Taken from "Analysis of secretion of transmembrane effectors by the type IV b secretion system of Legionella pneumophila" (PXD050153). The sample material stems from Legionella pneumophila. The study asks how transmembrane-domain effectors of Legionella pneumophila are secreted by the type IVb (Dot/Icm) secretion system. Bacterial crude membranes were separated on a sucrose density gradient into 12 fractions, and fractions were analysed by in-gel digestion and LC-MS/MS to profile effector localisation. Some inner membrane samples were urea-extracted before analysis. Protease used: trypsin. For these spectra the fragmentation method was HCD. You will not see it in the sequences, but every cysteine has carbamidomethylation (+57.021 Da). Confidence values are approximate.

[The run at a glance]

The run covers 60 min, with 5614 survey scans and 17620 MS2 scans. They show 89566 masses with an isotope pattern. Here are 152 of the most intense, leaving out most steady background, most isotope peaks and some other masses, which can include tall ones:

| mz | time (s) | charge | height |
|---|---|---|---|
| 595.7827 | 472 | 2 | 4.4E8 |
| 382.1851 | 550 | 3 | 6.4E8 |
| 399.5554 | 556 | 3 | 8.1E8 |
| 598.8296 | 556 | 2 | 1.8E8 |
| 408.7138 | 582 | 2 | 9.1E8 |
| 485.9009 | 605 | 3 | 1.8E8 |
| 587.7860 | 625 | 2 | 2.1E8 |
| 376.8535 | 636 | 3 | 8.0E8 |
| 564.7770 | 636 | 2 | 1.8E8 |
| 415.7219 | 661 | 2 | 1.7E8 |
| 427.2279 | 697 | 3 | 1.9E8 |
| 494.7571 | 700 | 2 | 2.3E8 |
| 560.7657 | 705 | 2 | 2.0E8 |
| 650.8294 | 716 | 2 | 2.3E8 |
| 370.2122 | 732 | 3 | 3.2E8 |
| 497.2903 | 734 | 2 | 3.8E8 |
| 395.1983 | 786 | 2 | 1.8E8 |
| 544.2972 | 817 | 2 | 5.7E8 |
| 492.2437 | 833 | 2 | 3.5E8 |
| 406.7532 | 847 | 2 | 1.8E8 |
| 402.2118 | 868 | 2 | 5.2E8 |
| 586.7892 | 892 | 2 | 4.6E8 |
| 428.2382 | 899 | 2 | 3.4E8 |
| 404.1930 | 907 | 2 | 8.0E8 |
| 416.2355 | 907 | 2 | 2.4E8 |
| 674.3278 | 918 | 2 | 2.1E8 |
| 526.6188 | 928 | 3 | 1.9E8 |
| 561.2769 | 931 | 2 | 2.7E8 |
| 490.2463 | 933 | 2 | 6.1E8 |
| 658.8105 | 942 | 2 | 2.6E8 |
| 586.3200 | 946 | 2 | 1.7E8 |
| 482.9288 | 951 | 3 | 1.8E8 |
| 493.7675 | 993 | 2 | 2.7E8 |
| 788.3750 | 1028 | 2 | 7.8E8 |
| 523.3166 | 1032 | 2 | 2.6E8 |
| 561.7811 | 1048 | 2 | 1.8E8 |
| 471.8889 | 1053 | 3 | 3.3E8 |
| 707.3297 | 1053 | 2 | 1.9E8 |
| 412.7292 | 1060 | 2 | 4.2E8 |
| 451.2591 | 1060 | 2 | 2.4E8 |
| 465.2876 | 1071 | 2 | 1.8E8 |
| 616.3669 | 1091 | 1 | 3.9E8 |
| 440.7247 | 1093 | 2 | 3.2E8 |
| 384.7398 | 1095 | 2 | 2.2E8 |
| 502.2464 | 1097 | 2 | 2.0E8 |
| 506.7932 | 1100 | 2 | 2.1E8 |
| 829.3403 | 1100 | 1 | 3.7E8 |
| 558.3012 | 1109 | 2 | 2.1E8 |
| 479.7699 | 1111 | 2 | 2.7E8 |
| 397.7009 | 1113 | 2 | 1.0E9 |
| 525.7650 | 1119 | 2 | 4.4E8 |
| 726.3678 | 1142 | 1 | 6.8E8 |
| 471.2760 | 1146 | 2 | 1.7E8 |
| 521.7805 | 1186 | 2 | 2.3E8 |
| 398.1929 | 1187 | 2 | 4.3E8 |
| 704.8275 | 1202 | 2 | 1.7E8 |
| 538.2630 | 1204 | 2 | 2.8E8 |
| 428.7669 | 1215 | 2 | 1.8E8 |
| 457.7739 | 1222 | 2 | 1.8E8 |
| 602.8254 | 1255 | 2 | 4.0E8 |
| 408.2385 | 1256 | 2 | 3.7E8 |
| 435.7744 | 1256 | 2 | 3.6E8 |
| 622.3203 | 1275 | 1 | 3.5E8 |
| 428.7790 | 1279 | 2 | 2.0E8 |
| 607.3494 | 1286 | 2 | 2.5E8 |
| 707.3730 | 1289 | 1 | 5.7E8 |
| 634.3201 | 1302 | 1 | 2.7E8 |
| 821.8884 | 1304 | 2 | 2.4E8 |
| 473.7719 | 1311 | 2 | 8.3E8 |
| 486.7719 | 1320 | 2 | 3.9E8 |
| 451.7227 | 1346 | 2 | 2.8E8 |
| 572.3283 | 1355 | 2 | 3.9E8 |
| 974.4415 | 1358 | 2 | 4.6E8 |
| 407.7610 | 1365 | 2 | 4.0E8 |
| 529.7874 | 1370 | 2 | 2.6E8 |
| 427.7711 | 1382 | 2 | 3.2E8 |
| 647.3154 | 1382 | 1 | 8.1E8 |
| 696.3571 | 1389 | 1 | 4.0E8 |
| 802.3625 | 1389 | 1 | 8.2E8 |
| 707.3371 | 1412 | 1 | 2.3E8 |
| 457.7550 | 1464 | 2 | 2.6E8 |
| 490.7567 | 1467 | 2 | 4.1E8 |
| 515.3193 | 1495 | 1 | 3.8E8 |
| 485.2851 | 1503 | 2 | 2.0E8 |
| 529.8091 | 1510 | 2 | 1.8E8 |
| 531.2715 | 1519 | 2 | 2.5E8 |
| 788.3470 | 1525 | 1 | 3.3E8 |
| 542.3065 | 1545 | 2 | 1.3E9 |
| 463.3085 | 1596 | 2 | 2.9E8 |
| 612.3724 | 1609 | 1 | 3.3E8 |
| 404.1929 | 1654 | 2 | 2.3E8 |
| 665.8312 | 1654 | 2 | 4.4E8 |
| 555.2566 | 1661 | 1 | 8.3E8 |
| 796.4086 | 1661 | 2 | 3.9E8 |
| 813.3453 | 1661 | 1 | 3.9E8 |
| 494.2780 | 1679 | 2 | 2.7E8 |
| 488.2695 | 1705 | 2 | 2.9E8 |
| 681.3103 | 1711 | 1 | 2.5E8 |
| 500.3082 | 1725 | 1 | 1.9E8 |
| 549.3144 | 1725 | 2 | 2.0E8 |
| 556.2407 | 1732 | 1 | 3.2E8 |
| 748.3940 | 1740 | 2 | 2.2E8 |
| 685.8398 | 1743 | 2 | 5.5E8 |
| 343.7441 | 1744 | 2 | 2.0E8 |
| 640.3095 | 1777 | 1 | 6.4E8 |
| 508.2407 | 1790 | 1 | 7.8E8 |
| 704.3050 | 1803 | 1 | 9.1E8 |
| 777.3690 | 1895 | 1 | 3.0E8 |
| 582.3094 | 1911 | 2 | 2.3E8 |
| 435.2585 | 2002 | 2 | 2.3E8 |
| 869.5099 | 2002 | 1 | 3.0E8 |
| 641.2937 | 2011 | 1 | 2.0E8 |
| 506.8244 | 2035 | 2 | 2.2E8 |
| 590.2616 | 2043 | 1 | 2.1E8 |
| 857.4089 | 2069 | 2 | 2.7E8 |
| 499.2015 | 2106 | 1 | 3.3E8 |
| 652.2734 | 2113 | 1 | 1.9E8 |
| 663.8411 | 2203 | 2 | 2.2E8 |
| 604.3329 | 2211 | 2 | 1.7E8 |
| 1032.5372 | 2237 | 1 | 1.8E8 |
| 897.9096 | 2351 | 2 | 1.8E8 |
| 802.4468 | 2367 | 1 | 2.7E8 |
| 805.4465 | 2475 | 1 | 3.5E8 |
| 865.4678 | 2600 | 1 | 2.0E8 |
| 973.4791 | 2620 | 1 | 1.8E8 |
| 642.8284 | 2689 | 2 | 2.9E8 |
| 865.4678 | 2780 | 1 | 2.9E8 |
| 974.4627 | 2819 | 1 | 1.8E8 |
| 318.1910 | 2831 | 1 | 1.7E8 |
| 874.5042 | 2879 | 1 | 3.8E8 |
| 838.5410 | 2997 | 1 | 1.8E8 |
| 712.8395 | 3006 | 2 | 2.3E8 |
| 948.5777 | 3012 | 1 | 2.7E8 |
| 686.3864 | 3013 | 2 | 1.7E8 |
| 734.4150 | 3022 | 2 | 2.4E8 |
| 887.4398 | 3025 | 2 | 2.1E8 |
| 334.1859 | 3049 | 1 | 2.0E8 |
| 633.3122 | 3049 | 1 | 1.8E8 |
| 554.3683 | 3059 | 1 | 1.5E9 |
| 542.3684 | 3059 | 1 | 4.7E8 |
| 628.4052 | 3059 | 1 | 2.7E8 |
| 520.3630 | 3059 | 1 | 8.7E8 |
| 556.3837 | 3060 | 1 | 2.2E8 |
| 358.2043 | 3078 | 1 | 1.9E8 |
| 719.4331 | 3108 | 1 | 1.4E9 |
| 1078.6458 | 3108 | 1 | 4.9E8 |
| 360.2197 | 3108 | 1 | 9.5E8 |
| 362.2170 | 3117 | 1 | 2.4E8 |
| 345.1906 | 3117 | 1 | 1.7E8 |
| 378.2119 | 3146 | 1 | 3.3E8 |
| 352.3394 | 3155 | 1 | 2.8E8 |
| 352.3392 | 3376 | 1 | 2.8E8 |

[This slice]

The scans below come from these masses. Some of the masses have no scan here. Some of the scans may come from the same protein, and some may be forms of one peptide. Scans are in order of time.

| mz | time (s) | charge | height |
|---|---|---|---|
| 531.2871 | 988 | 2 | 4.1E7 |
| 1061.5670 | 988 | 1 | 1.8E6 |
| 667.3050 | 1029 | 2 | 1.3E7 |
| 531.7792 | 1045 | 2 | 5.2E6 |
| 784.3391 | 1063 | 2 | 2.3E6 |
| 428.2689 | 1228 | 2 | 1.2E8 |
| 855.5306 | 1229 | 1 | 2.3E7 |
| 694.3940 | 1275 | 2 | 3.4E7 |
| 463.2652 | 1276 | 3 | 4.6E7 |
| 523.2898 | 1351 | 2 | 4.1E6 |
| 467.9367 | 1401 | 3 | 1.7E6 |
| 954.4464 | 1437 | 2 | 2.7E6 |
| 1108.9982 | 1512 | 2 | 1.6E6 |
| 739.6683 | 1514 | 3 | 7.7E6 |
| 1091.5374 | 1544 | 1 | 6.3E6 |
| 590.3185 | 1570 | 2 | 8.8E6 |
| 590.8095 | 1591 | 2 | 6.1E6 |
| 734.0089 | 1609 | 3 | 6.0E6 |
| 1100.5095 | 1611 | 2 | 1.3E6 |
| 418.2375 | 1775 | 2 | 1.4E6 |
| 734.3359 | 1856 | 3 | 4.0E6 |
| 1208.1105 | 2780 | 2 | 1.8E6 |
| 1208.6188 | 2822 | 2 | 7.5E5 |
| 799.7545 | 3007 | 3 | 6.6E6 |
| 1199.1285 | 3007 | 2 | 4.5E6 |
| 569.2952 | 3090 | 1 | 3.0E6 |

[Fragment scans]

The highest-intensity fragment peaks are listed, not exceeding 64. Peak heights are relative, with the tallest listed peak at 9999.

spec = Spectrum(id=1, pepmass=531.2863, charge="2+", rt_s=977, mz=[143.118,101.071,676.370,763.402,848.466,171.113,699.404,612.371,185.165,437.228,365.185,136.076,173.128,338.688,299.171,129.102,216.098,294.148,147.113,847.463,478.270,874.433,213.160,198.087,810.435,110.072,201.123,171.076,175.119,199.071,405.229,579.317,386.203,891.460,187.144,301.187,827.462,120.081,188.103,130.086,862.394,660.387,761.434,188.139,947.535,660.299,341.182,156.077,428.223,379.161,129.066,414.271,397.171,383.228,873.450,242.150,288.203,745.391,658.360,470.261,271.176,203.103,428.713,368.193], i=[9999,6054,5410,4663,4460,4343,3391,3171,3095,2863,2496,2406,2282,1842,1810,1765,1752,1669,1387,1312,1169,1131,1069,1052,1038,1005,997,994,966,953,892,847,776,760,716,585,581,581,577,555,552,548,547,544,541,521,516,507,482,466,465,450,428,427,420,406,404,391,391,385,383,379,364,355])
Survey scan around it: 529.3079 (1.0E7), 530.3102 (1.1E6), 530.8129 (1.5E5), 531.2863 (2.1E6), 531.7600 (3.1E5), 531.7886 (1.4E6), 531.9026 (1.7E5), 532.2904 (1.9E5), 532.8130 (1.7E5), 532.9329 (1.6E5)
Interpreted peaks: 147.113 y_1+ +K, 294.148 y_2+ +M(+15.99), 365.185 y_3+ +A, 478.270 y_4+ +L, 579.317 y_5+ +T, 676.370 y_6+ +P, 338.688 y_6++, 763.402 y_7+ +S, 891.460 y_8+ +Q, 171.113 b_2+ +GL, 299.171 b_3+ +Q, 386.203 b_4+ +S, 129.102 y_1-H2O+, 130.086 y_1-NH3+, 301.187 y_3-CH4SO+, 414.271 y_4-CH4SO+, 612.371 y_6-CH4SO+, 658.360 y_6-H2O+, 699.404 y_7-CH4SO+, 745.391 y_7-H2O+, 827.462 y_8-CH4SO+, 873.450 y_8-H2O+, 874.433 y_8-NH3+, 437.228 y_8-H2O++, 368.193 b_4-H2O+, 143.118 a_2+, 271.176 a_3+, 188.103 internal-QS-CO, 198.087 internal-QS-H2O, 216.098 internal-QS, 242.150 internal-LQ, 383.228 internal-PTLA, 101.071 Q immonium
Shortlist:
1) GLQSPTLAM(+15.99)K, 0.99
From: Rhodanese sulfurtransferase like protein (pspE, A0A131MSK0)

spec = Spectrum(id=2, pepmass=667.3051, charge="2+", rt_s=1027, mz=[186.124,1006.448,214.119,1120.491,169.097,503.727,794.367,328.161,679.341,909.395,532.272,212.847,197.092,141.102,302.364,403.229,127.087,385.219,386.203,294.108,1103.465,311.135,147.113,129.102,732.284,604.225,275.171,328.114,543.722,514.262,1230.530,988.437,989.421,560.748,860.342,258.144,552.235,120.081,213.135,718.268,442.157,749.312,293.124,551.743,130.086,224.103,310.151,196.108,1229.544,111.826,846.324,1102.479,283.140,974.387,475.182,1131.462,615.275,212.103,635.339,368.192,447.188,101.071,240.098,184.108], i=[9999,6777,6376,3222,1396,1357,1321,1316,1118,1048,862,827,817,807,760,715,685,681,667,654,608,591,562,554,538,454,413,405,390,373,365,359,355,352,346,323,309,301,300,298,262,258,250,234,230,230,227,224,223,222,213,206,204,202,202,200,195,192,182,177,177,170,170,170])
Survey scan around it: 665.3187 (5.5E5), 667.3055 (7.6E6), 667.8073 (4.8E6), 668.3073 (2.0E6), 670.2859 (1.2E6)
Interpreted peaks: 147.113 y_1+ +K, 275.171 y_2+ +Q, 403.229 y_3+ +Q, 532.272 y_4+ +E, 679.341 y_5+ +F, 794.367 y_6+ +D, 909.395 y_7+ +D, 1006.448 y_8+ +P, 503.727 y_8++, 1120.491 y_9+ +N, 560.748 y_9++, 214.119 b_2+ +NV, 328.161 b_3+ +N, 129.102 y_1-H2O+, 130.086 y_1-NH3+, 258.144 y_2-NH3+, 385.219 y_3-H2O+, 386.203 y_3-NH3+, 514.262 y_4-H2O+, 988.437 y_8-H2O+, 989.421 y_8-NH3+, 1102.479 y_9-H2O+, 1103.465 y_9-NH3+, 551.743 y_9-H2O++, 552.235 y_9-NH3++, 196.108 b_2-H2O+, 197.092 b_2-NH3+, 310.151 b_3-H2O+, 311.135 b_3-NH3+, 186.124 a_2+, 184.108 internal-NP-CO, 212.103 internal-NP, 328.114 internal-PDD, 442.157 internal-NPDD, 475.182 internal-PDDF, 604.225 internal-PDDFE, 732.284 internal-PDDFEQ, 101.071 Q immonium, 120.081 F immonium
Shortlist:
1) NVNPDDFEQQK, 0.99
From: Rhodanese sulfurtransferase like protein (pspE, A0A131MSK0)

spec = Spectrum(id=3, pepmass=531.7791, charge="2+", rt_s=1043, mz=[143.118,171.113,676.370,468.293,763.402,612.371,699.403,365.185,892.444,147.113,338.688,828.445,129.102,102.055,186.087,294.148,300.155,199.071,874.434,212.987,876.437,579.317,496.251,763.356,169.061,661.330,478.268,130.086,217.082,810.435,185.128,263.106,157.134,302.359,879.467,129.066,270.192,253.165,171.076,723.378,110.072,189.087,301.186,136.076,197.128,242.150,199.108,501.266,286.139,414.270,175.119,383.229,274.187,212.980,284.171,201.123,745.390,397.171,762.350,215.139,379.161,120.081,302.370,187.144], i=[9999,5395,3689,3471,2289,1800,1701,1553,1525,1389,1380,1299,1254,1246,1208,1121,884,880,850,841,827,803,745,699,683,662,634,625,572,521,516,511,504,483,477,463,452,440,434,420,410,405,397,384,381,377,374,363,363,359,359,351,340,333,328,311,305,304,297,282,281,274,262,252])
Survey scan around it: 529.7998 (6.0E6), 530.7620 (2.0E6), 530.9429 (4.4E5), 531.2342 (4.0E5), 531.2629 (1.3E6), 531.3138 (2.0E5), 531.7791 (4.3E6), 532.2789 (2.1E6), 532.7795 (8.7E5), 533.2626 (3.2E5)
Compared with scan 1, the neutral mass is about 0.99 Da heavier. Shared peaks include that scan's y_1+, y_2+, y_3+, y_4+, y_5+, y_6+, y_6++ and y_7+. Shifted by that mass: scan 1's b_3+ to 300.155, y_8+ to 892.444.
Interpreted peaks: 147.113 y_1+ +K, 294.148 y_2+ +M(+15.99), 365.185 y_3+ +A, 478.268 y_4+ +L, 579.317 y_5+ +T, 676.370 y_6+ +P, 338.688 y_6++, 763.402 y_7+ +S, 892.444 y_8+ +Q(+0.98), 171.113 b_2+ +GL, 300.155 b_3+ +Q(+0.98), 129.102 y_1-H2O+, 130.086 y_1-NH3+, 301.186 y_3-CH4SO+, 414.270 y_4-CH4SO+, 612.371 y_6-CH4SO+, 699.403 y_7-CH4SO+, 745.390 y_7-H2O+, 828.445 y_8-CH4SO+, 874.434 y_8-H2O+, 143.118 a_2+, 157.134 internal-LA-CO, 185.128 internal-LA, 187.144 internal-TL-CO, 189.087 internal-Q(+0.98)S-CO, 197.128 internal-TL-H2O, 199.071 internal-Q(+0.98)S-H2O, 199.108 internal-PT, 215.139 internal-TL, 217.082 internal-Q(+0.98)S, 286.139 internal-SPT, 383.229 internal-PTLA
Shortlist:
1) GLQ(+0.98)SPTLAM(+15.99)K, 0.99
From: Rhodanese sulfurtransferase like protein (pspE, A0A131MSK0)

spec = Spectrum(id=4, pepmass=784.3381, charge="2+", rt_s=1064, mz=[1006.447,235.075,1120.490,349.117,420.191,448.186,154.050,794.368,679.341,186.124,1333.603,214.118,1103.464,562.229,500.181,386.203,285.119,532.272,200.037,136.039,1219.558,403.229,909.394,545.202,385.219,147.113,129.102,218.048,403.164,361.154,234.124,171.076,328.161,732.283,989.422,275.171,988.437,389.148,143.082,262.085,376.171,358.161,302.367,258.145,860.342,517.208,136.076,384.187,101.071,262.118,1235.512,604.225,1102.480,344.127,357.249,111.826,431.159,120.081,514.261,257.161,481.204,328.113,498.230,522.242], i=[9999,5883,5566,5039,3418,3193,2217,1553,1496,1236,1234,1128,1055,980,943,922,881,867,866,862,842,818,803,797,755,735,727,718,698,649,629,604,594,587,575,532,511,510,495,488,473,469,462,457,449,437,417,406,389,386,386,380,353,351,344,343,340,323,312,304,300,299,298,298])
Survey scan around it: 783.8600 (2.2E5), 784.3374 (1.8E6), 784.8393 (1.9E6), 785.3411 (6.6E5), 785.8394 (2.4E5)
Relative to scan 2, the neutral mass is about 234.07 Da heavier. Shared peaks include scan 2's y_2+, y_3+, y_4+, y_5+, y_6+, y_7+, y_8+ and y_9+. Shifted by that mass: that scan's b_2+ to 448.186 (b_4+ here), b_3+ to 562.229 (b_5+ here).
Interpreted peaks: 147.113 y_1+ +K, 275.171 y_2+ +Q, 403.229 y_3+ +Q, 532.272 y_4+ +E, 679.341 y_5+ +F, 794.368 y_6+ +D, 909.394 y_7+ +D, 1006.447 y_8+ +P, 1120.490 y_9+ +N, 1219.558 y_10+ +V, 1333.603 y_11+ +N, 235.075 b_2+ +SM(+15.99), 349.117 b_3+ +N, 448.186 b_4+ +V, 562.229 b_5+ +N, 129.102 y_1-H2O+, 257.161 y_2-H2O+, 258.145 y_2-NH3+, 385.219 y_3-H2O+, 386.203 y_3-NH3+, 514.261 y_4-H2O+, 988.437 y_8-H2O+, 989.422 y_8-NH3+, 1102.480 y_9-H2O+, 1103.464 y_9-NH3+, 171.076 b_2-CH4SO+, 285.119 b_3-CH4SO+, 384.187 b_4-CH4SO+, 431.159 b_4-NH3+, 498.230 b_5-CH4SO+, 545.202 b_5-NH3+, 420.191 a_4+, 186.124 internal-NV-CO, 214.118 internal-NV, 262.085 internal-M(+15.99)N, 328.113 internal-PDD, 328.161 internal-NVN, 361.154 internal-M(+15.99)NV, 604.225 internal-PDDFE, 732.283 internal-PDDFEQ, 101.071 Q immonium, 120.081 F immonium
Shortlist:
1) SM(+15.99)NVNPDDFEQQK, 0.99
From: Rhodanese sulfurtransferase like protein (pspE, A0A131MSK0)

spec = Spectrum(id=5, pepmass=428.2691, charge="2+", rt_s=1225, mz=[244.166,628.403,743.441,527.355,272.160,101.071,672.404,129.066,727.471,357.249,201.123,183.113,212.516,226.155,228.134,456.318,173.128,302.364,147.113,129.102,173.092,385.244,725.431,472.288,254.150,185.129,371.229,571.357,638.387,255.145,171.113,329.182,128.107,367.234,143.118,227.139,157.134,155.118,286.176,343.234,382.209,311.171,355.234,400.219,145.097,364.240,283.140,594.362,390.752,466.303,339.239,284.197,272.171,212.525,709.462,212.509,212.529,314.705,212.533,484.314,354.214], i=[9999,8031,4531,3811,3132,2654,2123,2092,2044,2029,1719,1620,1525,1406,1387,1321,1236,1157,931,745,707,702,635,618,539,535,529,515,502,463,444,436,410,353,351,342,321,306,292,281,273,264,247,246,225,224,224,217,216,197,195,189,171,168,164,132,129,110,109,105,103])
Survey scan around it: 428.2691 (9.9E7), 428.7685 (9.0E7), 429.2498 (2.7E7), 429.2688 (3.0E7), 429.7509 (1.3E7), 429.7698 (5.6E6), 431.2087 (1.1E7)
Interpreted peaks: 147.113 y_1+ +K, 244.166 y_2+ +P, 357.249 y_3+ +L, 456.318 y_4+ +V, 527.355 y_5+ +A, 628.403 y_6+ +T, 314.705 y_6++, 727.471 y_7+ +V, 364.240 y_7++, 129.066 b_2+ +GA, 228.134 b_3+ +V, 329.182 b_4+ +T, 400.219 b_5+ +A, 129.102 y_1-H2O+, 226.155 y_2-H2O+, 227.139 y_2-NH3+, 339.239 y_3-H2O+, 709.462 y_7-H2O+, 355.234 y_7-H2O++, 390.752 y_8-H2O++, 311.171 b_4-H2O+, 382.209 b_5-H2O+, 594.362 b_7-H2O+, 101.071 a_2+, 143.118 internal-AV-CO, 145.097 internal-TA-CO, 171.113 internal-AV, 173.092 internal-TA, 173.128 internal-VT-CO, 183.113 internal-VT-H2O, 201.123 internal-VT, 254.150 internal-AVT-H2O, 272.160 internal-AVT, 284.197 internal-AVL, 371.229 internal-VTAV, 385.244 internal-TAVL
Shortlist:
1) GAVTAVLPK, 0.99
From: Sec translocon accessory complex subunit YajC (yajC, A0A129BXR8)

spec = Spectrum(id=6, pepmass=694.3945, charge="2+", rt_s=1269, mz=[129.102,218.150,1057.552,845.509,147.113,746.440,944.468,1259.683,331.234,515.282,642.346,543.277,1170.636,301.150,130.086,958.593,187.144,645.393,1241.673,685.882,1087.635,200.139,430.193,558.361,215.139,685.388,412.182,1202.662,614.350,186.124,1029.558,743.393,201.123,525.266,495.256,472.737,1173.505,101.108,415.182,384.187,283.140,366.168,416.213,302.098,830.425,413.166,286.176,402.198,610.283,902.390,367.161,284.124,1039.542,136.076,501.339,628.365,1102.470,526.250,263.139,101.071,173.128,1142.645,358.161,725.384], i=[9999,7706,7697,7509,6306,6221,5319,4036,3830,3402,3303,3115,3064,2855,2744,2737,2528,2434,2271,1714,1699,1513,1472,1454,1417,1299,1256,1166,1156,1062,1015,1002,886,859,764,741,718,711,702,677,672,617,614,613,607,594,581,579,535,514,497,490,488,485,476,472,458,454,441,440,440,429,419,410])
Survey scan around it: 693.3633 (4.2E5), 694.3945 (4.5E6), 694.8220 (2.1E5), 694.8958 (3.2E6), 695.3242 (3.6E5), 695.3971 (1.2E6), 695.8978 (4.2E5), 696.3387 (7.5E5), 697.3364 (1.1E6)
Interpreted peaks: 147.113 y_1+ +K, 218.150 y_2+ +A, 331.234 y_3+ +L, 501.339 y_5+ +GI, 558.361 y_6+ +G, 645.393 y_7+ +S, 746.440 y_8+ +T, 845.509 y_9+ +V, 958.593 y_10+ +I, 1087.635 y_11+ +E, 1202.662 y_12+ +D, 1259.683 y_13+ +G, 186.124 b_2+ +KG, 301.150 b_3+ +D, 430.193 b_4+ +E, 543.277 b_5+ +I, 642.346 b_6+ +V, 743.393 b_7+ +T, 830.425 b_8+ +S, 944.468 b_10+ +GG, 472.737 b_10++, 1057.552 b_11+ +I, 1170.636 b_12+ +L, 1241.673 b_13+ +A, 129.102 y_1-H2O+, 130.086 y_1-NH3+, 200.139 y_2-H2O+, 201.123 y_2-NH3+, 628.365 y_7-NH3+, 283.140 b_3-H2O+, 284.124 b_3-NH3+, 412.182 b_4-H2O+, 413.166 b_4-NH3+, 525.266 b_5-H2O+, 526.250 b_5-NH3+, 725.384 b_7-H2O+, 1039.542 b_11-H2O+, 101.108 a_1+, 402.198 a_4+, 515.282 a_5+, 614.350 a_6+, 1029.558 a_11+, 1142.645 a_12+, 685.388 precursor-H2O++, 685.882 precursor-NH3++, 302.098 internal-GDE, 358.161 internal-DEI, 415.182 internal-GDEI
Shortlist:
1) KGDEIVTSGGILAK, 0.99
From: Sec translocon accessory complex subunit YajC (yajC, A0A129BXR8)

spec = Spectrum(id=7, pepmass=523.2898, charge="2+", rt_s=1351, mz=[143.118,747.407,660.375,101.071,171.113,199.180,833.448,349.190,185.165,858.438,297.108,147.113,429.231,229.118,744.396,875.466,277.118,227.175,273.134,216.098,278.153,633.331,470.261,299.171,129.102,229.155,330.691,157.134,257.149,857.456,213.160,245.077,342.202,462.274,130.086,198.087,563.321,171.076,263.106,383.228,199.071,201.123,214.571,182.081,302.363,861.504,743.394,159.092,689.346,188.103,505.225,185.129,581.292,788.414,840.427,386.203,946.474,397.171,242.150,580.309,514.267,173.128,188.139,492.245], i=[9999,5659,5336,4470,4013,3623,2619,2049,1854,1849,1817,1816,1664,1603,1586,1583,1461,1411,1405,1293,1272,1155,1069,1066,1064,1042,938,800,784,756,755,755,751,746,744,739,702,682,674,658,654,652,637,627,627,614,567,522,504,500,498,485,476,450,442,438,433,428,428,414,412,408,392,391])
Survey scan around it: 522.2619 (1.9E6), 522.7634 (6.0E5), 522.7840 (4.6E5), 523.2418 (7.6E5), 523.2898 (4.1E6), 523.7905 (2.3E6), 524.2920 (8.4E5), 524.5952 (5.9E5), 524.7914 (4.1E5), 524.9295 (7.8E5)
Compared with scan 1, this peptide measures about 15.99 Da lighter. Shared peaks include that scan's b_2+, b_3+, b_4+ and y_1+. Shifted by that mass: that scan's y_2+ to 278.153, y_3+ to 349.190, y_4+ to 462.274, y_5+ to 563.321, y_6+ to 660.375.
Interpreted peaks: 147.113 y_1+ +K, 278.153 y_2+ +M, 349.190 y_3+ +A, 462.274 y_4+ +L, 563.321 y_5+ +T, 660.375 y_6+ +P, 330.691 y_6++, 747.407 y_7+ +S, 875.466 y_8+ +Q, 171.113 b_2+ +GL, 299.171 b_3+ +Q, 386.203 b_4+ +S, 129.102 y_1-H2O+, 130.086 y_1-NH3+, 857.456 y_8-H2O+, 858.438 y_8-NH3+, 429.231 y_8-H2O++, 143.118 a_2+, 157.134 internal-LA-CO, 185.129 internal-LA, 188.103 internal-QS-CO, 198.087 internal-QS-H2O, 216.098 internal-QS, 242.150 internal-LQ, 383.228 internal-PTLA, 514.267 internal-PTLAM, 101.071 Q immonium
Shortlist:
1) GLQSPTLAMK, 0.99
From: Rhodanese sulfurtransferase like protein (pspE, A0A131MSK0)

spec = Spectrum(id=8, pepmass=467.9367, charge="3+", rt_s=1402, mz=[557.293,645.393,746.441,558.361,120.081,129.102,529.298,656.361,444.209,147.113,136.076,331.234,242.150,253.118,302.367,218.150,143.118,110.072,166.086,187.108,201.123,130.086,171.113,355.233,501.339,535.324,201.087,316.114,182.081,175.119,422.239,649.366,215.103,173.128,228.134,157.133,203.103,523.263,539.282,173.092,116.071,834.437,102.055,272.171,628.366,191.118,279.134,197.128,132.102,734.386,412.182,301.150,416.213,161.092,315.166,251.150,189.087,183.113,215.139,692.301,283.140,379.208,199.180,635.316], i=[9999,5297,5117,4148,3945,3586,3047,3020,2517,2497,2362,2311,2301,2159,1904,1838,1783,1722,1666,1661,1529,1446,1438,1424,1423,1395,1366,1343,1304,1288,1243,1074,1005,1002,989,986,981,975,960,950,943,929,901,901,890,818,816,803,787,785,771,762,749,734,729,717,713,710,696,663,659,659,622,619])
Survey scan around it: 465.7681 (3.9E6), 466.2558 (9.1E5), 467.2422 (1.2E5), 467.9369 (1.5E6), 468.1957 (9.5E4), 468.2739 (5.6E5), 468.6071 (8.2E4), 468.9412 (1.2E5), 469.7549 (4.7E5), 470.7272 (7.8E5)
Relative to scan 6, the neutral mass is about 14.01 Da heavier. The peaks in common include that scan's b_3+, y_1+, y_2+, y_3+, y_5+, y_6+, y_7+ and y_8+. Moved by the same mass: that scan's b_4+ to 444.209, b_5+ to 557.293, b_6+ to 656.361.
Interpreted peaks: 147.113 y_1+ +K, 218.150 y_2+ +A, 331.234 y_3+ +L, 501.339 y_5+ +GI, 558.361 y_6+ +G, 645.393 y_7+ +S, 746.441 y_8+ +T, 301.150 b_3+ +KGD, 444.209 b_4+ +E(+14.02), 557.293 b_5+ +I, 656.361 b_6+ +V, 379.208 b_7++ +T, 129.102 y_1-H2O+, 130.086 y_1-NH3+, 201.123 y_2-NH3+, 628.366 y_7-NH3+, 283.140 b_3-H2O+, 539.282 b_5-H2O+, 416.213 a_4+, 529.298 a_5+, 143.118 internal-GI-CO, 161.092 internal-TS-CO, 171.113 internal-GI, 189.087 internal-TS, 228.134 internal-GGI, 315.166 internal-SGGI, 316.114 internal-GDE(+14.02), 355.233 internal-GILA
Shortlist:
1) KGDE(+14.02)IVTSGGILAK, 0.70
2) K(+14.02)GDEIVTSGGILAK, 0.10
From: Sec translocon accessory complex subunit YajC (yajC, A0A129BXR8)

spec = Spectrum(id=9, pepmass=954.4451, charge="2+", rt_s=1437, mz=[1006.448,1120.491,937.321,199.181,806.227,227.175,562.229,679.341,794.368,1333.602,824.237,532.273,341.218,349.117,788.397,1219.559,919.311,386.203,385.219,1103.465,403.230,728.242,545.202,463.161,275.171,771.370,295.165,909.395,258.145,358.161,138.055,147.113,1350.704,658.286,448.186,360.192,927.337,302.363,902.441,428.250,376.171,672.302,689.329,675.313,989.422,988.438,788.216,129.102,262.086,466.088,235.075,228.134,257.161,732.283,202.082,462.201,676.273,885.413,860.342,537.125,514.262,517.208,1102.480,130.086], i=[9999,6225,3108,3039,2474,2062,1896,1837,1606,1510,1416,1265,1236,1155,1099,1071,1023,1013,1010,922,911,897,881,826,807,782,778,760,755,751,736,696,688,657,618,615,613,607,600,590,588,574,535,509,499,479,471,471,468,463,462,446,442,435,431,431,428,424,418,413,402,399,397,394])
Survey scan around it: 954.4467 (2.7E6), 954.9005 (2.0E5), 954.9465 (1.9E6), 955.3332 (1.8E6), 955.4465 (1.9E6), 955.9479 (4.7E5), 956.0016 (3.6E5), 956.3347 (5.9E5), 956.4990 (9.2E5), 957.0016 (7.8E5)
Against scan 4, this peptide measures about 340.21 Da heavier. Recurring here: that scan's y_4+, y_5+, y_6+, y_7+, y_8+, y_9+, y_10+ and y_11+. Moved by the same mass: that scan's b_3+ to 689.329 (b_6+ here), b_4+ to 788.397 (b_7+ here), b_5+ to 902.441 (b_8+ here).
Interpreted peaks: 147.113 y_1+ +K, 275.171 y_2+ +Q, 403.230 y_3+ +Q, 532.273 y_4+ +E, 679.341 y_5+ +F, 794.368 y_6+ +D, 909.395 y_7+ +D, 1006.448 y_8+ +P, 1120.491 y_9+ +N, 1219.559 y_10+ +V, 1333.602 y_11+ +N, 227.175 b_2+ +II, 341.218 b_3+ +N, 428.250 b_4+ +S, 689.329 b_6+ +M(+15.99)N, 788.397 b_7+ +V, 902.441 b_8+ +N, 129.102 y_1-H2O+, 130.086 y_1-NH3+, 257.161 y_2-H2O+, 258.145 y_2-NH3+, 385.219 y_3-H2O+, 386.203 y_3-NH3+, 514.262 y_4-H2O+, 988.438 y_8-H2O+, 989.422 y_8-NH3+, 1102.480 y_9-H2O+, 1103.465 y_9-NH3+, 672.302 b_6-NH3+, 771.370 b_7-NH3+, 885.413 b_8-NH3+, 199.181 a_2+, 202.082 internal-NS, 228.134 internal-IN, 235.075 internal-SM(+15.99), 262.086 internal-M(+15.99)N, 349.117 internal-NSM(+15.99), 448.186 internal-SM(+15.99)NV, 462.201 internal-INSM(+15.99), 463.161 internal-NSM(+15.99)N, 732.283 internal-PDDFEQ
Shortlist:
1) IINSM(+15.99)NVNPDDFEQQK, 0.99
From: Rhodanese sulfurtransferase like protein (pspE, A0A131MSK0)

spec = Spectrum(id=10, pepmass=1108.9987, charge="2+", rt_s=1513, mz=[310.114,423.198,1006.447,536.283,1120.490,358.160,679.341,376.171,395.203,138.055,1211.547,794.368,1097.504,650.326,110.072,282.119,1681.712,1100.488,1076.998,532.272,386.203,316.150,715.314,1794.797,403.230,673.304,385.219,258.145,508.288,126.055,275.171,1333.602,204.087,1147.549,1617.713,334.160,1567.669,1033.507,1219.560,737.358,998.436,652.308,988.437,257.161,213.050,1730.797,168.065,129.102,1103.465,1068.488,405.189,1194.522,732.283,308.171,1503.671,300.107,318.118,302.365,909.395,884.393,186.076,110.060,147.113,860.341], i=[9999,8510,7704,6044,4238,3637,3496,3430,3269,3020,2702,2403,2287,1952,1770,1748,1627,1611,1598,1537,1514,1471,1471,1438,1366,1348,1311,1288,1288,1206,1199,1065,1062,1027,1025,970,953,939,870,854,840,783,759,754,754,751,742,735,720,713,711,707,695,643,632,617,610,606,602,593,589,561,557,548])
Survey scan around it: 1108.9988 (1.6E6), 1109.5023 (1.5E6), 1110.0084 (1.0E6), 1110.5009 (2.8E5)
Compared with scan 9, this peptide measures about 309.11 Da heavier. Shared peaks include scan 9's y_4+, y_5+, y_6+, y_7+, y_8+, y_9+, y_10+ and y_11+. Shifted by that mass: scan 9's b_2+ to 536.283 (b_5+ here), b_3+ to 650.326 (b_6+ here), b_4+ to 737.358 (b_7+ here), b_6+ to 998.436 (b_9+ here), b_7+ to 1097.504 (b_10+ here).
Interpreted peaks: 147.113 y_1+ +K, 275.171 y_2+ +Q, 403.230 y_3+ +Q, 532.272 y_4+ +E, 679.341 y_5+ +F, 794.368 y_6+ +D, 909.395 y_7+ +D, 1006.447 y_8+ +P, 1120.490 y_9+ +N, 1219.560 y_10+ +V, 1333.602 y_11+ +N, 1567.669 y_13+ +SM(+15.99), 1681.712 y_14+ +N, 1794.797 y_15+ +I, 310.114 b_3+ +N(+0.98)GH, 423.198 b_4+ +I, 536.283 b_5+ +I, 650.326 b_6+ +N, 737.358 b_7+ +S, 884.393 b_8+ +M(+15.99), 998.436 b_9+ +N, 1097.504 b_10+ +V, 1211.547 b_11+ +N, 129.102 y_1-H2O+, 257.161 y_2-H2O+, 258.145 y_2-NH3+, 385.219 y_3-H2O+, 386.203 y_3-NH3+, 988.437 y_8-H2O+, 1103.465 y_9-NH3+, 1503.671 y_13-CH4SO+, 1617.713 y_14-CH4SO+, 1730.797 y_15-CH4SO+, 405.189 b_4-H2O+, 1033.507 b_10-CH4SO+, 1147.549 b_11-CH4SO+, 1194.522 b_11-NH3+, 282.119 a_3+, 395.203 a_4+, 508.288 a_5+, 1076.998 precursor-CH4SO++, 1100.488 precursor-NH3++, 308.171 internal-GHI, 732.283 internal-PDDFEQ, 110.072 H immonium
Shortlist:
1) N(+0.98)GHIINSM(+15.99)NVNPDDFEQQK, 0.95
From: Rhodanese sulfurtransferase like protein (pspE, A0A131MSK0)

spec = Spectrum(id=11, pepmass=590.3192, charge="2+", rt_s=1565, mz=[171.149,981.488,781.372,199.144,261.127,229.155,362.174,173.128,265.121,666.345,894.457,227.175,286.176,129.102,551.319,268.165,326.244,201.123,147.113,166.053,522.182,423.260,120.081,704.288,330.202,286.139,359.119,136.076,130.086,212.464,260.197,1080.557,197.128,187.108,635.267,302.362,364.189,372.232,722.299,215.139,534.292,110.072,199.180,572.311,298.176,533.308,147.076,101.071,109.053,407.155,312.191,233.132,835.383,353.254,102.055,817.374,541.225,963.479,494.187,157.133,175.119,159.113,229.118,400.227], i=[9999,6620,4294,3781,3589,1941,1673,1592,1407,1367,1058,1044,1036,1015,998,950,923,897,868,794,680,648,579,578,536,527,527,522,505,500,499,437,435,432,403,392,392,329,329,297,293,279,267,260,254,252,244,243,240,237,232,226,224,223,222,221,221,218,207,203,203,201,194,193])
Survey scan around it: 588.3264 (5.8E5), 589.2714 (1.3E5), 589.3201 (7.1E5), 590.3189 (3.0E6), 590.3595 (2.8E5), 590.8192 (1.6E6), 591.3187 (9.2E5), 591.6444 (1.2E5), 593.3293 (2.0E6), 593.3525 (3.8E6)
Interpreted peaks: 147.113 y_1+ +K, 260.197 y_2+ +I, 423.260 y_3+ +Y, 551.319 y_4+ +Q, 666.345 y_5+ +D, 781.372 y_6+ +D, 894.457 y_7+ +L, 981.488 y_8+ +S, 1080.557 y_9+ +V, 199.144 b_2+ +VV, 286.176 b_3+ +S, 129.102 y_1-H2O+, 130.086 y_1-NH3+, 533.308 y_4-H2O+, 534.292 y_4-NH3+, 963.479 y_8-H2O+, 268.165 b_3-H2O+, 171.149 a_2+, 159.113 internal-VS-CO, 173.128 internal-SL-CO, 187.108 internal-VS, 201.123 internal-SL, 229.118 internal-LD, 359.119 internal-DDQ, 407.155 internal-DQY, 522.182 internal-DDQY, 101.071 Q immonium, 136.076 Y immonium
Shortlist:
1) VVSLDDQYIK, 0.99
From: Sec translocon accessory complex subunit YajC (yajC, A0A129BXR8)

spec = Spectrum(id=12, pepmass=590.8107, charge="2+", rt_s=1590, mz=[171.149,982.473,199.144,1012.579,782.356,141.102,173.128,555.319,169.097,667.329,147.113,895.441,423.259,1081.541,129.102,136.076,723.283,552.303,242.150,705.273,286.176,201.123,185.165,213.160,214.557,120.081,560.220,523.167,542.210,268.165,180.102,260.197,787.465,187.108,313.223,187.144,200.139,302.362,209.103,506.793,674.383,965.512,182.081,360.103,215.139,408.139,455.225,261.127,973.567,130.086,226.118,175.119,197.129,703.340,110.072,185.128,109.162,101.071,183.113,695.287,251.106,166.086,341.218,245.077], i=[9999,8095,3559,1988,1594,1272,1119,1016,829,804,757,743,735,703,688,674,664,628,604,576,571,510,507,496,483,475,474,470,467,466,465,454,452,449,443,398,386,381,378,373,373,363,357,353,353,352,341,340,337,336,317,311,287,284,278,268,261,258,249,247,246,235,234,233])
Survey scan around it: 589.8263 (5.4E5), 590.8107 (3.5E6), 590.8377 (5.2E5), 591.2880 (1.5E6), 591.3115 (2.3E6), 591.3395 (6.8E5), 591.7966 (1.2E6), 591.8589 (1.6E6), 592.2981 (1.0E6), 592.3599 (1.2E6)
Relative to scan 11, this peptide measures about 0.98 Da heavier. Shared peaks include scan 11's b_2+, b_3+, y_1+, y_2+ and y_3+. Shifted by that mass: scan 11's y_4+ to 552.303, y_5+ to 667.329, y_6+ to 782.356, y_7+ to 895.441, y_8+ to 982.473.
Interpreted peaks: 147.113 y_1+ +K, 260.197 y_2+ +I, 423.259 y_3+ +Y, 552.303 y_4+ +Q(+0.98), 667.329 y_5+ +D, 782.356 y_6+ +D, 895.441 y_7+ +L, 982.473 y_8+ +S, 1081.541 y_9+ +V, 199.144 b_2+ +VV, 286.176 b_3+ +S, 129.102 y_1-H2O+, 130.086 y_1-NH3+, 268.165 b_3-H2O+, 171.149 a_2+, 169.097 internal-VS-H2O, 173.128 internal-SL-CO, 183.113 internal-SL-H2O, 187.108 internal-VS, 201.123 internal-SL, 245.077 internal-DQ(+0.98), 360.103 internal-DDQ(+0.98), 408.139 internal-DQ(+0.98)Y, 523.167 internal-DDQ(+0.98)Y, 136.076 Y immonium
Shortlist:
1) VVSLDDQ(+0.98)YIK, 0.99
From: Sec translocon accessory complex subunit YajC (yajC, A0A129BXR8)

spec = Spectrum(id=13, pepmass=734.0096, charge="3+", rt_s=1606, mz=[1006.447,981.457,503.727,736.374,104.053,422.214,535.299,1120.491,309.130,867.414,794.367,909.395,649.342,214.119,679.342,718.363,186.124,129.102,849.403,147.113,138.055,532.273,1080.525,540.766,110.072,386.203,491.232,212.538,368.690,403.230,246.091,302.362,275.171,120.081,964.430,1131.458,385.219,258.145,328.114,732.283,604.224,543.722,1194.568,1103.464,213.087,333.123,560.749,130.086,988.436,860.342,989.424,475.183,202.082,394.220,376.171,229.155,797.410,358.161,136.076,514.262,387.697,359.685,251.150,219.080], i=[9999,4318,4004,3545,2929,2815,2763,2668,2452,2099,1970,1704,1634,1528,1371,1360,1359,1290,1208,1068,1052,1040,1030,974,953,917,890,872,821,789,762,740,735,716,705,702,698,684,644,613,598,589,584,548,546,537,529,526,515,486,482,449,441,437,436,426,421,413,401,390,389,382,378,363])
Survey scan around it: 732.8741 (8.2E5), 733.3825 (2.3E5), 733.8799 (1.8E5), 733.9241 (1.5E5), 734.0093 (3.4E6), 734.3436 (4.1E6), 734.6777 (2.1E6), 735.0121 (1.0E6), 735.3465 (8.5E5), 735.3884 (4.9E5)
Relative to scan 2, the neutral mass is about 866.41 Da heavier. The peaks in common include scan 2's y_4+, y_5+, y_6+, y_7+, y_8+, y_8++, y_9+ and y_9++. Moved by the same mass: that scan's b_2+ to 1080.525 (b_10+ here), b_3+ to 1194.568 (b_11+ here).
Interpreted peaks: 147.113 y_1+ +K, 275.171 y_2+ +Q, 403.230 y_3+ +Q, 532.273 y_4+ +E, 679.342 y_5+ +F, 794.367 y_6+ +D, 909.395 y_7+ +D, 1006.447 y_8+ +P, 503.727 y_8++, 1120.491 y_9+ +N, 560.749 y_9++, 309.130 b_3+ +NGH, 422.214 b_4+ +I, 535.299 b_5+ +I, 649.342 b_6+ +N, 736.374 b_7+ +S, 368.690 b_7++, 867.414 b_8+ +M, 981.457 b_9+ +N, 491.232 b_9++, 1080.525 b_10+ +V, 540.766 b_10++, 1194.568 b_11+ +N, 129.102 y_1-H2O+, 130.086 y_1-NH3+, 258.145 y_2-NH3+, 385.219 y_3-H2O+, 386.203 y_3-NH3+, 514.262 y_4-H2O+, 988.436 y_8-H2O+, 989.424 y_8-NH3+, 1103.464 y_9-NH3+, 718.363 b_7-H2O+, 359.685 b_7-H2O++, 849.403 b_8-H2O+, 964.430 b_9-NH3+, 394.220 a_4+, 186.124 internal-NV-CO, 202.082 internal-NS, 213.087 internal-PD, 214.119 internal-NV, 219.080 internal-SM, 246.091 internal-MN, 251.150 internal-HI, 328.114 internal-PDD, 333.123 internal-NSM, 475.183 internal-PDDF, 604.224 internal-PDDFE, 732.283 internal-PDDFEQ, 104.053 M immonium, 110.072 H immonium, 120.081 F immonium
Shortlist:
1) NGHIINSMNVNPDDFEQQK, 0.99
From: Rhodanese sulfurtransferase like protein (pspE, A0A131MSK0)

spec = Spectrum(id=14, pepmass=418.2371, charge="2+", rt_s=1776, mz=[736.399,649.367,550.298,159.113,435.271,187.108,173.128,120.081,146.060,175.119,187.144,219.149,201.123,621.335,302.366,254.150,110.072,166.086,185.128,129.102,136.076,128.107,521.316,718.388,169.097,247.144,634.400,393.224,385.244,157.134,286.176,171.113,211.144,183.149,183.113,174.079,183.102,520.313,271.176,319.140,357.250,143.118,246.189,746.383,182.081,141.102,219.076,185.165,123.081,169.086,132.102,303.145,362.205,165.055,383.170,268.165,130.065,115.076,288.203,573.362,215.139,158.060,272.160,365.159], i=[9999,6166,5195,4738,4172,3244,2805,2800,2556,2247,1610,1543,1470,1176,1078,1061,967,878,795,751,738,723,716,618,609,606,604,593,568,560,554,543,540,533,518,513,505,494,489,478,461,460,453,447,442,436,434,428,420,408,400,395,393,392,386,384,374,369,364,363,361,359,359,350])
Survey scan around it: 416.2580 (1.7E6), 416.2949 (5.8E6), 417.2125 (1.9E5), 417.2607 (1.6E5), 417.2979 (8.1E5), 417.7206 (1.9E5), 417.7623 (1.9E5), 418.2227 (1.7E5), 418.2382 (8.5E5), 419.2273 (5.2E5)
Interpreted peaks: 175.119 y_1+ +R, 288.203 y_2+ +L, 435.271 y_3+ +F, 550.298 y_4+ +D, 649.367 y_5+ +V, 736.399 y_6+ +S, 187.108 b_2+ +VS, 286.176 b_3+ +V, 271.176 y_2-NH3+, 718.388 y_6-H2O+, 169.097 b_2-H2O+, 268.165 b_3-H2O+, 159.113 a_2+, 120.081 F immonium
Shortlist:
1) VSVDFLR, 0.99
From: ABC transporter ATP-binding protein (I8Y58_000320, A0AAN5R6Q6)

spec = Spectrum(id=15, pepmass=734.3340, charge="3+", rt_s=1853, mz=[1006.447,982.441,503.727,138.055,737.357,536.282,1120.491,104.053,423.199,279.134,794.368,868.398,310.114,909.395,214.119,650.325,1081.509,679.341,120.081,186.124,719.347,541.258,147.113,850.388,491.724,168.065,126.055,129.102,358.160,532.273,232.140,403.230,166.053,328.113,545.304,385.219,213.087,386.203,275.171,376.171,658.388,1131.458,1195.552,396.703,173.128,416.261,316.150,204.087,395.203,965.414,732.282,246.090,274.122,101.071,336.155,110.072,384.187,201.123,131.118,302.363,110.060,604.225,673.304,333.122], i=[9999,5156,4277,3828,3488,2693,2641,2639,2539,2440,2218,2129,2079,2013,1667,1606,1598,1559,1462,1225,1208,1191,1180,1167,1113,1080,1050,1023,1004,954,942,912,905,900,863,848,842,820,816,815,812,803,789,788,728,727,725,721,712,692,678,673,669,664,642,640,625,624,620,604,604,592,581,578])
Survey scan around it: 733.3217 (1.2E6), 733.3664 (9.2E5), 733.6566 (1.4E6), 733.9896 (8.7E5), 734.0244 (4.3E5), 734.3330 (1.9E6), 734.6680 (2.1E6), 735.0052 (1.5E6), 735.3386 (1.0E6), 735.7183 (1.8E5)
Relative to scan 13, this peptide measures about 0.97 Da heavier. Shared peaks include that scan's y_3+, y_4+, y_5+, y_6+, y_7+, y_8+, y_8++ and y_9+. Moved by the same mass: scan 13's b_4+ to 423.199, b_5+ to 536.282, b_6+ to 650.325, b_7+ to 737.357, b_8+ to 868.398.
Interpreted peaks: 147.113 y_1+ +K, 275.171 y_2+ +Q, 403.230 y_3+ +Q, 532.273 y_4+ +E, 679.341 y_5+ +F, 794.368 y_6+ +D, 909.395 y_7+ +D, 1006.447 y_8+ +P, 503.727 y_8++, 1120.491 y_9+ +N, 310.114 b_3+ +N(+0.98)GH, 423.199 b_4+ +I, 536.282 b_5+ +I, 650.325 b_6+ +N, 737.357 b_7+ +S, 868.398 b_8+ +M, 982.441 b_9+ +N, 491.724 b_9++, 1081.509 b_10+ +V, 541.258 b_10++, 1195.552 b_11+ +N, 129.102 y_1-H2O+, 385.219 y_3-H2O+, 386.203 y_3-NH3+, 719.347 b_7-H2O+, 850.388 b_8-H2O+, 965.414 b_9-NH3+, 395.203 a_4+, 186.124 internal-NV-CO, 213.087 internal-PD, 214.119 internal-NV, 246.090 internal-MN, 328.113 internal-PDD, 333.122 internal-NSM, 604.225 internal-PDDFE, 732.282 internal-PDDFEQ, 101.071 Q immonium, 104.053 M immonium, 110.072 H immonium, 120.081 F immonium
Shortlist:
1) N(+0.98)GHIINSMNVNPDDFEQQK, 0.98
From: Rhodanese sulfurtransferase like protein (pspE, A0A131MSK0)

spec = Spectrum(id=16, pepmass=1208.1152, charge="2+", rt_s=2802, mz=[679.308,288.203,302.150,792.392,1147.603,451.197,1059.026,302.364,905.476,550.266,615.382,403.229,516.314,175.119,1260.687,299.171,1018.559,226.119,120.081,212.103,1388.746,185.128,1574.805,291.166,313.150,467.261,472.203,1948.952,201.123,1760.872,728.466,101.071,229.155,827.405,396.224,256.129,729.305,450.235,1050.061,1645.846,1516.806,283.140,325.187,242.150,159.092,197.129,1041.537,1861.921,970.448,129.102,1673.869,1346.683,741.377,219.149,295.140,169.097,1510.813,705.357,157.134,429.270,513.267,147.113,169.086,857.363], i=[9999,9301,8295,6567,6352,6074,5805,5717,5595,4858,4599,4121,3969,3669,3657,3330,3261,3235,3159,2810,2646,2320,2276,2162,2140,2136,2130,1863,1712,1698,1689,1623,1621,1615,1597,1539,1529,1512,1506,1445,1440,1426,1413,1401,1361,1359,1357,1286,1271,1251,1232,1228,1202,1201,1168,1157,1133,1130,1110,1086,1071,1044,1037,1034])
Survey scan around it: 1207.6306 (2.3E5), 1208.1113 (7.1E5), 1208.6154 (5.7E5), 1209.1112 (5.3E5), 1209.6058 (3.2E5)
Interpreted peaks: 175.119 y_1+ +R, 288.203 y_2+ +I, 403.229 y_3+ +D, 516.314 y_4+ +I, 615.382 y_5+ +V, 728.466 y_6+ +I, 1346.683 y_12+, 741.377 b_7+, 1041.537 y_19-NH3++, 201.123 a_2+, 295.140 internal-SPQ-H2O, 299.171 internal-NAI, 313.150 internal-SPQ, 101.071 Q immonium
Shortlist:
1) EVSPQSLVDLM(+15.99)NN(+0.98)GNAIVIDIR selected as M+1, 0.70
2) EVSPQSLVDLM(+15.99)N(+0.98)NGNAIVIDIR selected as M+1, 0.10
3) EVSPQSLVDLM(+15.99)NNGN(+0.98)AIVIDIR selected as M+1, 0.10
From: Rhodanese sulfurtransferase like protein (pspE, A0A131MSK0)

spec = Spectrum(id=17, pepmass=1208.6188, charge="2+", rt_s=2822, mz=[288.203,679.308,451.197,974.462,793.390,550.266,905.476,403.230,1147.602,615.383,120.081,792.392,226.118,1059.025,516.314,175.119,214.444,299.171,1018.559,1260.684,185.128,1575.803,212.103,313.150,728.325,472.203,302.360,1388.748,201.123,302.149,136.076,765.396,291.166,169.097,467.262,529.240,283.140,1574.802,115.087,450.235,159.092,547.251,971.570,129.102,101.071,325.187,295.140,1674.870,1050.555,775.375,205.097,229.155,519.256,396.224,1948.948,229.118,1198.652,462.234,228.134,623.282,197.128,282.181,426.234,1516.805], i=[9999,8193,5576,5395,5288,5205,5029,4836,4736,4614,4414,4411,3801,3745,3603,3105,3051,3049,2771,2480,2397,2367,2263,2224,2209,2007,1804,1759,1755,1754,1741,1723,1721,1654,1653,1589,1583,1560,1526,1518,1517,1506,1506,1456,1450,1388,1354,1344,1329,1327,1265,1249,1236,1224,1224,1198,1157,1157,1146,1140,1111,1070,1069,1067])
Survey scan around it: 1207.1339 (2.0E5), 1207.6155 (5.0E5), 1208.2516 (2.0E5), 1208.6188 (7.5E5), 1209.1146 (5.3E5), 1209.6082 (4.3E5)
Interpreted peaks: 175.119 y_1+ +R, 288.203 y_2+ +I, 403.230 y_3+ +D, 516.314 y_4+ +I, 615.383 y_5+ +V, 229.118 b_2+ +EV, 1050.555 b_10-H2O+, 201.123 a_2+, 101.071 Q immonium
Shortlist:
1) EVSPQSLVDLM(+15.99)NN(+0.98)GNAIVIDIR selected as M+2, 0.60
2) EVSPQSLVDLM(+15.99)N(+0.98)NGNAIVIDIR selected as M+2, 0.10
3) EVSPQSLVDLM(+15.99)NNGN(+0.98)AIVIDIR selected as M+2, 0.10
From: Rhodanese sulfurtransferase like protein (pspE, A0A131MSK0)

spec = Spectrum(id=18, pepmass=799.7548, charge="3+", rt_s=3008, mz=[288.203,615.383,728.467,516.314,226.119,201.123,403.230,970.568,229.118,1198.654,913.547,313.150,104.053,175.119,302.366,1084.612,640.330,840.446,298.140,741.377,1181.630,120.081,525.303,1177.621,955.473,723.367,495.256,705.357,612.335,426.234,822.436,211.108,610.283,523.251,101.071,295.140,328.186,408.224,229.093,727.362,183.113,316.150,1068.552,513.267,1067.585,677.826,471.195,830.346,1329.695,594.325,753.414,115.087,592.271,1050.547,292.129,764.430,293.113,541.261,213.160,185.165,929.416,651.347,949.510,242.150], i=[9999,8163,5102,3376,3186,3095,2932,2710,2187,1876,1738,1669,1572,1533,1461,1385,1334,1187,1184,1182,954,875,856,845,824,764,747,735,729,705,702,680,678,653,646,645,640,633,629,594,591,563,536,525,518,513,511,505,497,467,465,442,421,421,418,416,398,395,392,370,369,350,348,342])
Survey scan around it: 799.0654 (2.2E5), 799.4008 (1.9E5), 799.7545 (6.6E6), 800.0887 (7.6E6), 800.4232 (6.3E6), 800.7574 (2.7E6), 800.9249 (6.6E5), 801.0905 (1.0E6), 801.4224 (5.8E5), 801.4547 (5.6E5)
Interpreted peaks: 175.119 y_1+ +R, 288.203 y_2+ +I, 403.230 y_3+ +D, 516.314 y_4+ +I, 615.383 y_5+ +V, 728.467 y_6+ +I, 913.547 y_8+ +NA, 970.568 y_9+ +G, 1084.612 y_10+ +N, 1198.654 y_11+ +N, 1329.695 y_12+ +M, 229.118 b_2+ +EV, 316.150 b_3+ +S, 541.261 b_5+ +PQ, 741.377 b_7+ +SL, 840.446 b_8+ +V, 955.473 b_9+ +D, 1068.552 b_10+ +L, 1067.585 y_10-NH3+, 1181.630 y_11-NH3+, 211.108 b_2-H2O+, 298.140 b_3-H2O+, 523.251 b_5-H2O+, 610.283 b_6-H2O+, 723.367 b_7-H2O+, 822.436 b_8-H2O+, 1050.547 b_10-H2O+, 201.123 a_2+, 513.267 a_5+, 185.165 internal-LV-CO, 213.160 internal-LV, 226.119 internal-PQ, 229.093 internal-NN, 295.140 internal-SPQ-H2O, 313.150 internal-SPQ, 328.186 internal-LVD, 426.234 internal-PQSL, 525.303 internal-PQSLV, 640.330 internal-PQSLVD, 101.071 Q immonium, 104.053 M immonium
Shortlist:
1) EVSPQSLVDLMNNGNAIVIDIR, 0.99
From: Rhodanese sulfurtransferase like protein (pspE, A0A131MSK0)

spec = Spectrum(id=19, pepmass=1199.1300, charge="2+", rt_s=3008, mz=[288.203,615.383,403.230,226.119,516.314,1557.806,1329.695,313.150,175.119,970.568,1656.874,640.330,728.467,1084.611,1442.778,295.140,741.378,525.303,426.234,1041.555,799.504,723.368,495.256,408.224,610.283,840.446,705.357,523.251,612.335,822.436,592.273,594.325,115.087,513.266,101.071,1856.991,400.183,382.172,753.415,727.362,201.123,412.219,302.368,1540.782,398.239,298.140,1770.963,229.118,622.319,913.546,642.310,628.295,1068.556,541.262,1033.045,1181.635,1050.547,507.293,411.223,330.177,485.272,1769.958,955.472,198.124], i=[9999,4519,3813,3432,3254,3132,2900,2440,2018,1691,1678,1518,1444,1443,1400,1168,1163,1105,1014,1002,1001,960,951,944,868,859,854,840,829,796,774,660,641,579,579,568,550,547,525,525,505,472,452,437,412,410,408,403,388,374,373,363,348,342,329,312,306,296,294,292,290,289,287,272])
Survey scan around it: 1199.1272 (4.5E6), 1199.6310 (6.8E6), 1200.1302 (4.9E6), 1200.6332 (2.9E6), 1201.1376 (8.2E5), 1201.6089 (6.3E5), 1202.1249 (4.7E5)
Same neutral mass as scan 18, at another charge and at about the same time. Shared peaks include scan 18's y_3+, y_4+, y_5+, y_6+, y_8+, y_9+, y_10+ and y_12+.
Interpreted peaks: 175.119 y_1+ +R, 288.203 y_2+ +I, 403.230 y_3+ +D, 516.314 y_4+ +I, 615.383 y_5+ +V, 728.467 y_6+ +I, 799.504 y_7+ +A, 913.546 y_8+ +N, 970.568 y_9+ +G, 1084.611 y_10+ +N, 1329.695 y_12+ +MN, 1442.778 y_13+ +L, 1557.806 y_14+ +D, 1656.874 y_15+ +V, 1769.958 y_16+ +L, 1856.991 y_17+ +S, 1041.555 y_19++ +PQ, 229.118 b_2+ +EV, 541.262 b_5+ +SPQ, 628.295 b_6+ +S, 741.378 b_7+ +L, 840.446 b_8+ +V, 955.472 b_9+ +D, 1068.556 b_10+ +L, 1181.635 y_11-NH3+, 1540.782 y_14-NH3+, 1033.045 y_19-NH3++, 298.140 b_3-H2O+, 523.251 b_5-H2O+, 610.283 b_6-H2O+, 723.368 b_7-H2O+, 822.436 b_8-H2O+, 1050.547 b_10-H2O+, 201.123 a_2+, 513.266 a_5+, 198.124 internal-PQ-CO, 226.119 internal-PQ, 295.140 internal-SPQ-H2O, 313.150 internal-SPQ, 398.239 internal-NAIV, 400.183 internal-SPQS, 412.219 internal-VSPQ, 426.234 internal-PQSL, 525.303 internal-PQSLV, 640.330 internal-PQSLVD, 101.071 Q immonium, 1770.963 y_16+ isotope
Shortlist:
1) EVSPQSLVDLMNNGNAIVIDIR, 0.99
From: Rhodanese sulfurtransferase like protein (pspE, A0A131MSK0)

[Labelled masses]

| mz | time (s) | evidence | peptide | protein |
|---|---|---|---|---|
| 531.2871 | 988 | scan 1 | GLQSPTLAM(+15.99)K | pspE |
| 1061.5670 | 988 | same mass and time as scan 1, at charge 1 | GLQSPTLAM(+15.99)K | pspE |
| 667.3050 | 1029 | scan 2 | NVNPDDFEQQK | pspE |
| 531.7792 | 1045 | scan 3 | GLQ(+0.98)SPTLAM(+15.99)K | pspE |
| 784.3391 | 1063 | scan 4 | SM(+15.99)NVNPDDFEQQK | pspE |
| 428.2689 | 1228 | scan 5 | GAVTAVLPK | yajC |
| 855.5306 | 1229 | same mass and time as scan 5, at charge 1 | GAVTAVLPK | yajC |
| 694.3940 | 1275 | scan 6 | KGDEIVTSGGILAK | yajC |
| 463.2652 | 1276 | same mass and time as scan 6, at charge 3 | KGDEIVTSGGILAK | yajC |
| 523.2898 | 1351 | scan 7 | GLQSPTLAMK | pspE |
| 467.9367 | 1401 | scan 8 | KGDE(+14.02)IVTSGGILAK (site uncertain) | yajC |
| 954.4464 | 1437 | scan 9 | IINSM(+15.99)NVNPDDFEQQK | pspE |
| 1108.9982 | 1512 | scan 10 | N(+0.98)GHIINSM(+15.99)NVNPDDFEQQK | pspE |
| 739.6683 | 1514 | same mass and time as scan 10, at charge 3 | N(+0.98)GHIINSM(+15.99)NVNPDDFEQQK | pspE |
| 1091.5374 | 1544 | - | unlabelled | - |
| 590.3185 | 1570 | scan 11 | VVSLDDQYIK | yajC |
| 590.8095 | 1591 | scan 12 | VVSLDDQ(+0.98)YIK | yajC |
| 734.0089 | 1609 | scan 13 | NGHIINSMNVNPDDFEQQK | pspE |
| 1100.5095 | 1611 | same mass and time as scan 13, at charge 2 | NGHIINSMNVNPDDFEQQK | pspE |
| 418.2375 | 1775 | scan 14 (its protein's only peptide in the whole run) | VSVDFLR | ABC transporter ATP-binding protein (A0AAN5R6Q6) (rests on one peptide) |
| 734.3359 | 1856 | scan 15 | N(+0.98)GHIINSMNVNPDDFEQQK | pspE |
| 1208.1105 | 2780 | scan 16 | EVSPQSLVDLM(+15.99)NN(+0.98)GNAIVIDIR selected as M+1 (uncertain) | pspE |
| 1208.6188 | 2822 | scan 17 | EVSPQSLVDLM(+15.99)NN(+0.98)GNAIVIDIR selected as M+2 (uncertain) | pspE |
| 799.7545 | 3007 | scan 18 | EVSPQSLVDLMNNGNAIVIDIR | pspE |
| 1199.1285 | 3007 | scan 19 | EVSPQSLVDLMNNGNAIVIDIR | pspE |
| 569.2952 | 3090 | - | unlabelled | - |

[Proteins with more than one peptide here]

- Scans 1, 2, 3, 4, 7, 9, 10, 13, 15, 16, 17, 18 and 19: 6 peptides of Rhodanese sulfurtransferase like protein (pspE, A0A131MSK0). These scans cover residues 39-60, 67-85 and 101-110 of its 139 residues.
- Scans 5, 6, 8, 11 and 12: 3 peptides of Sec translocon accessory complex subunit YajC (yajC, A0A129BXR8). These scans cover residues 60-83 and 97-105 of its 111 residues.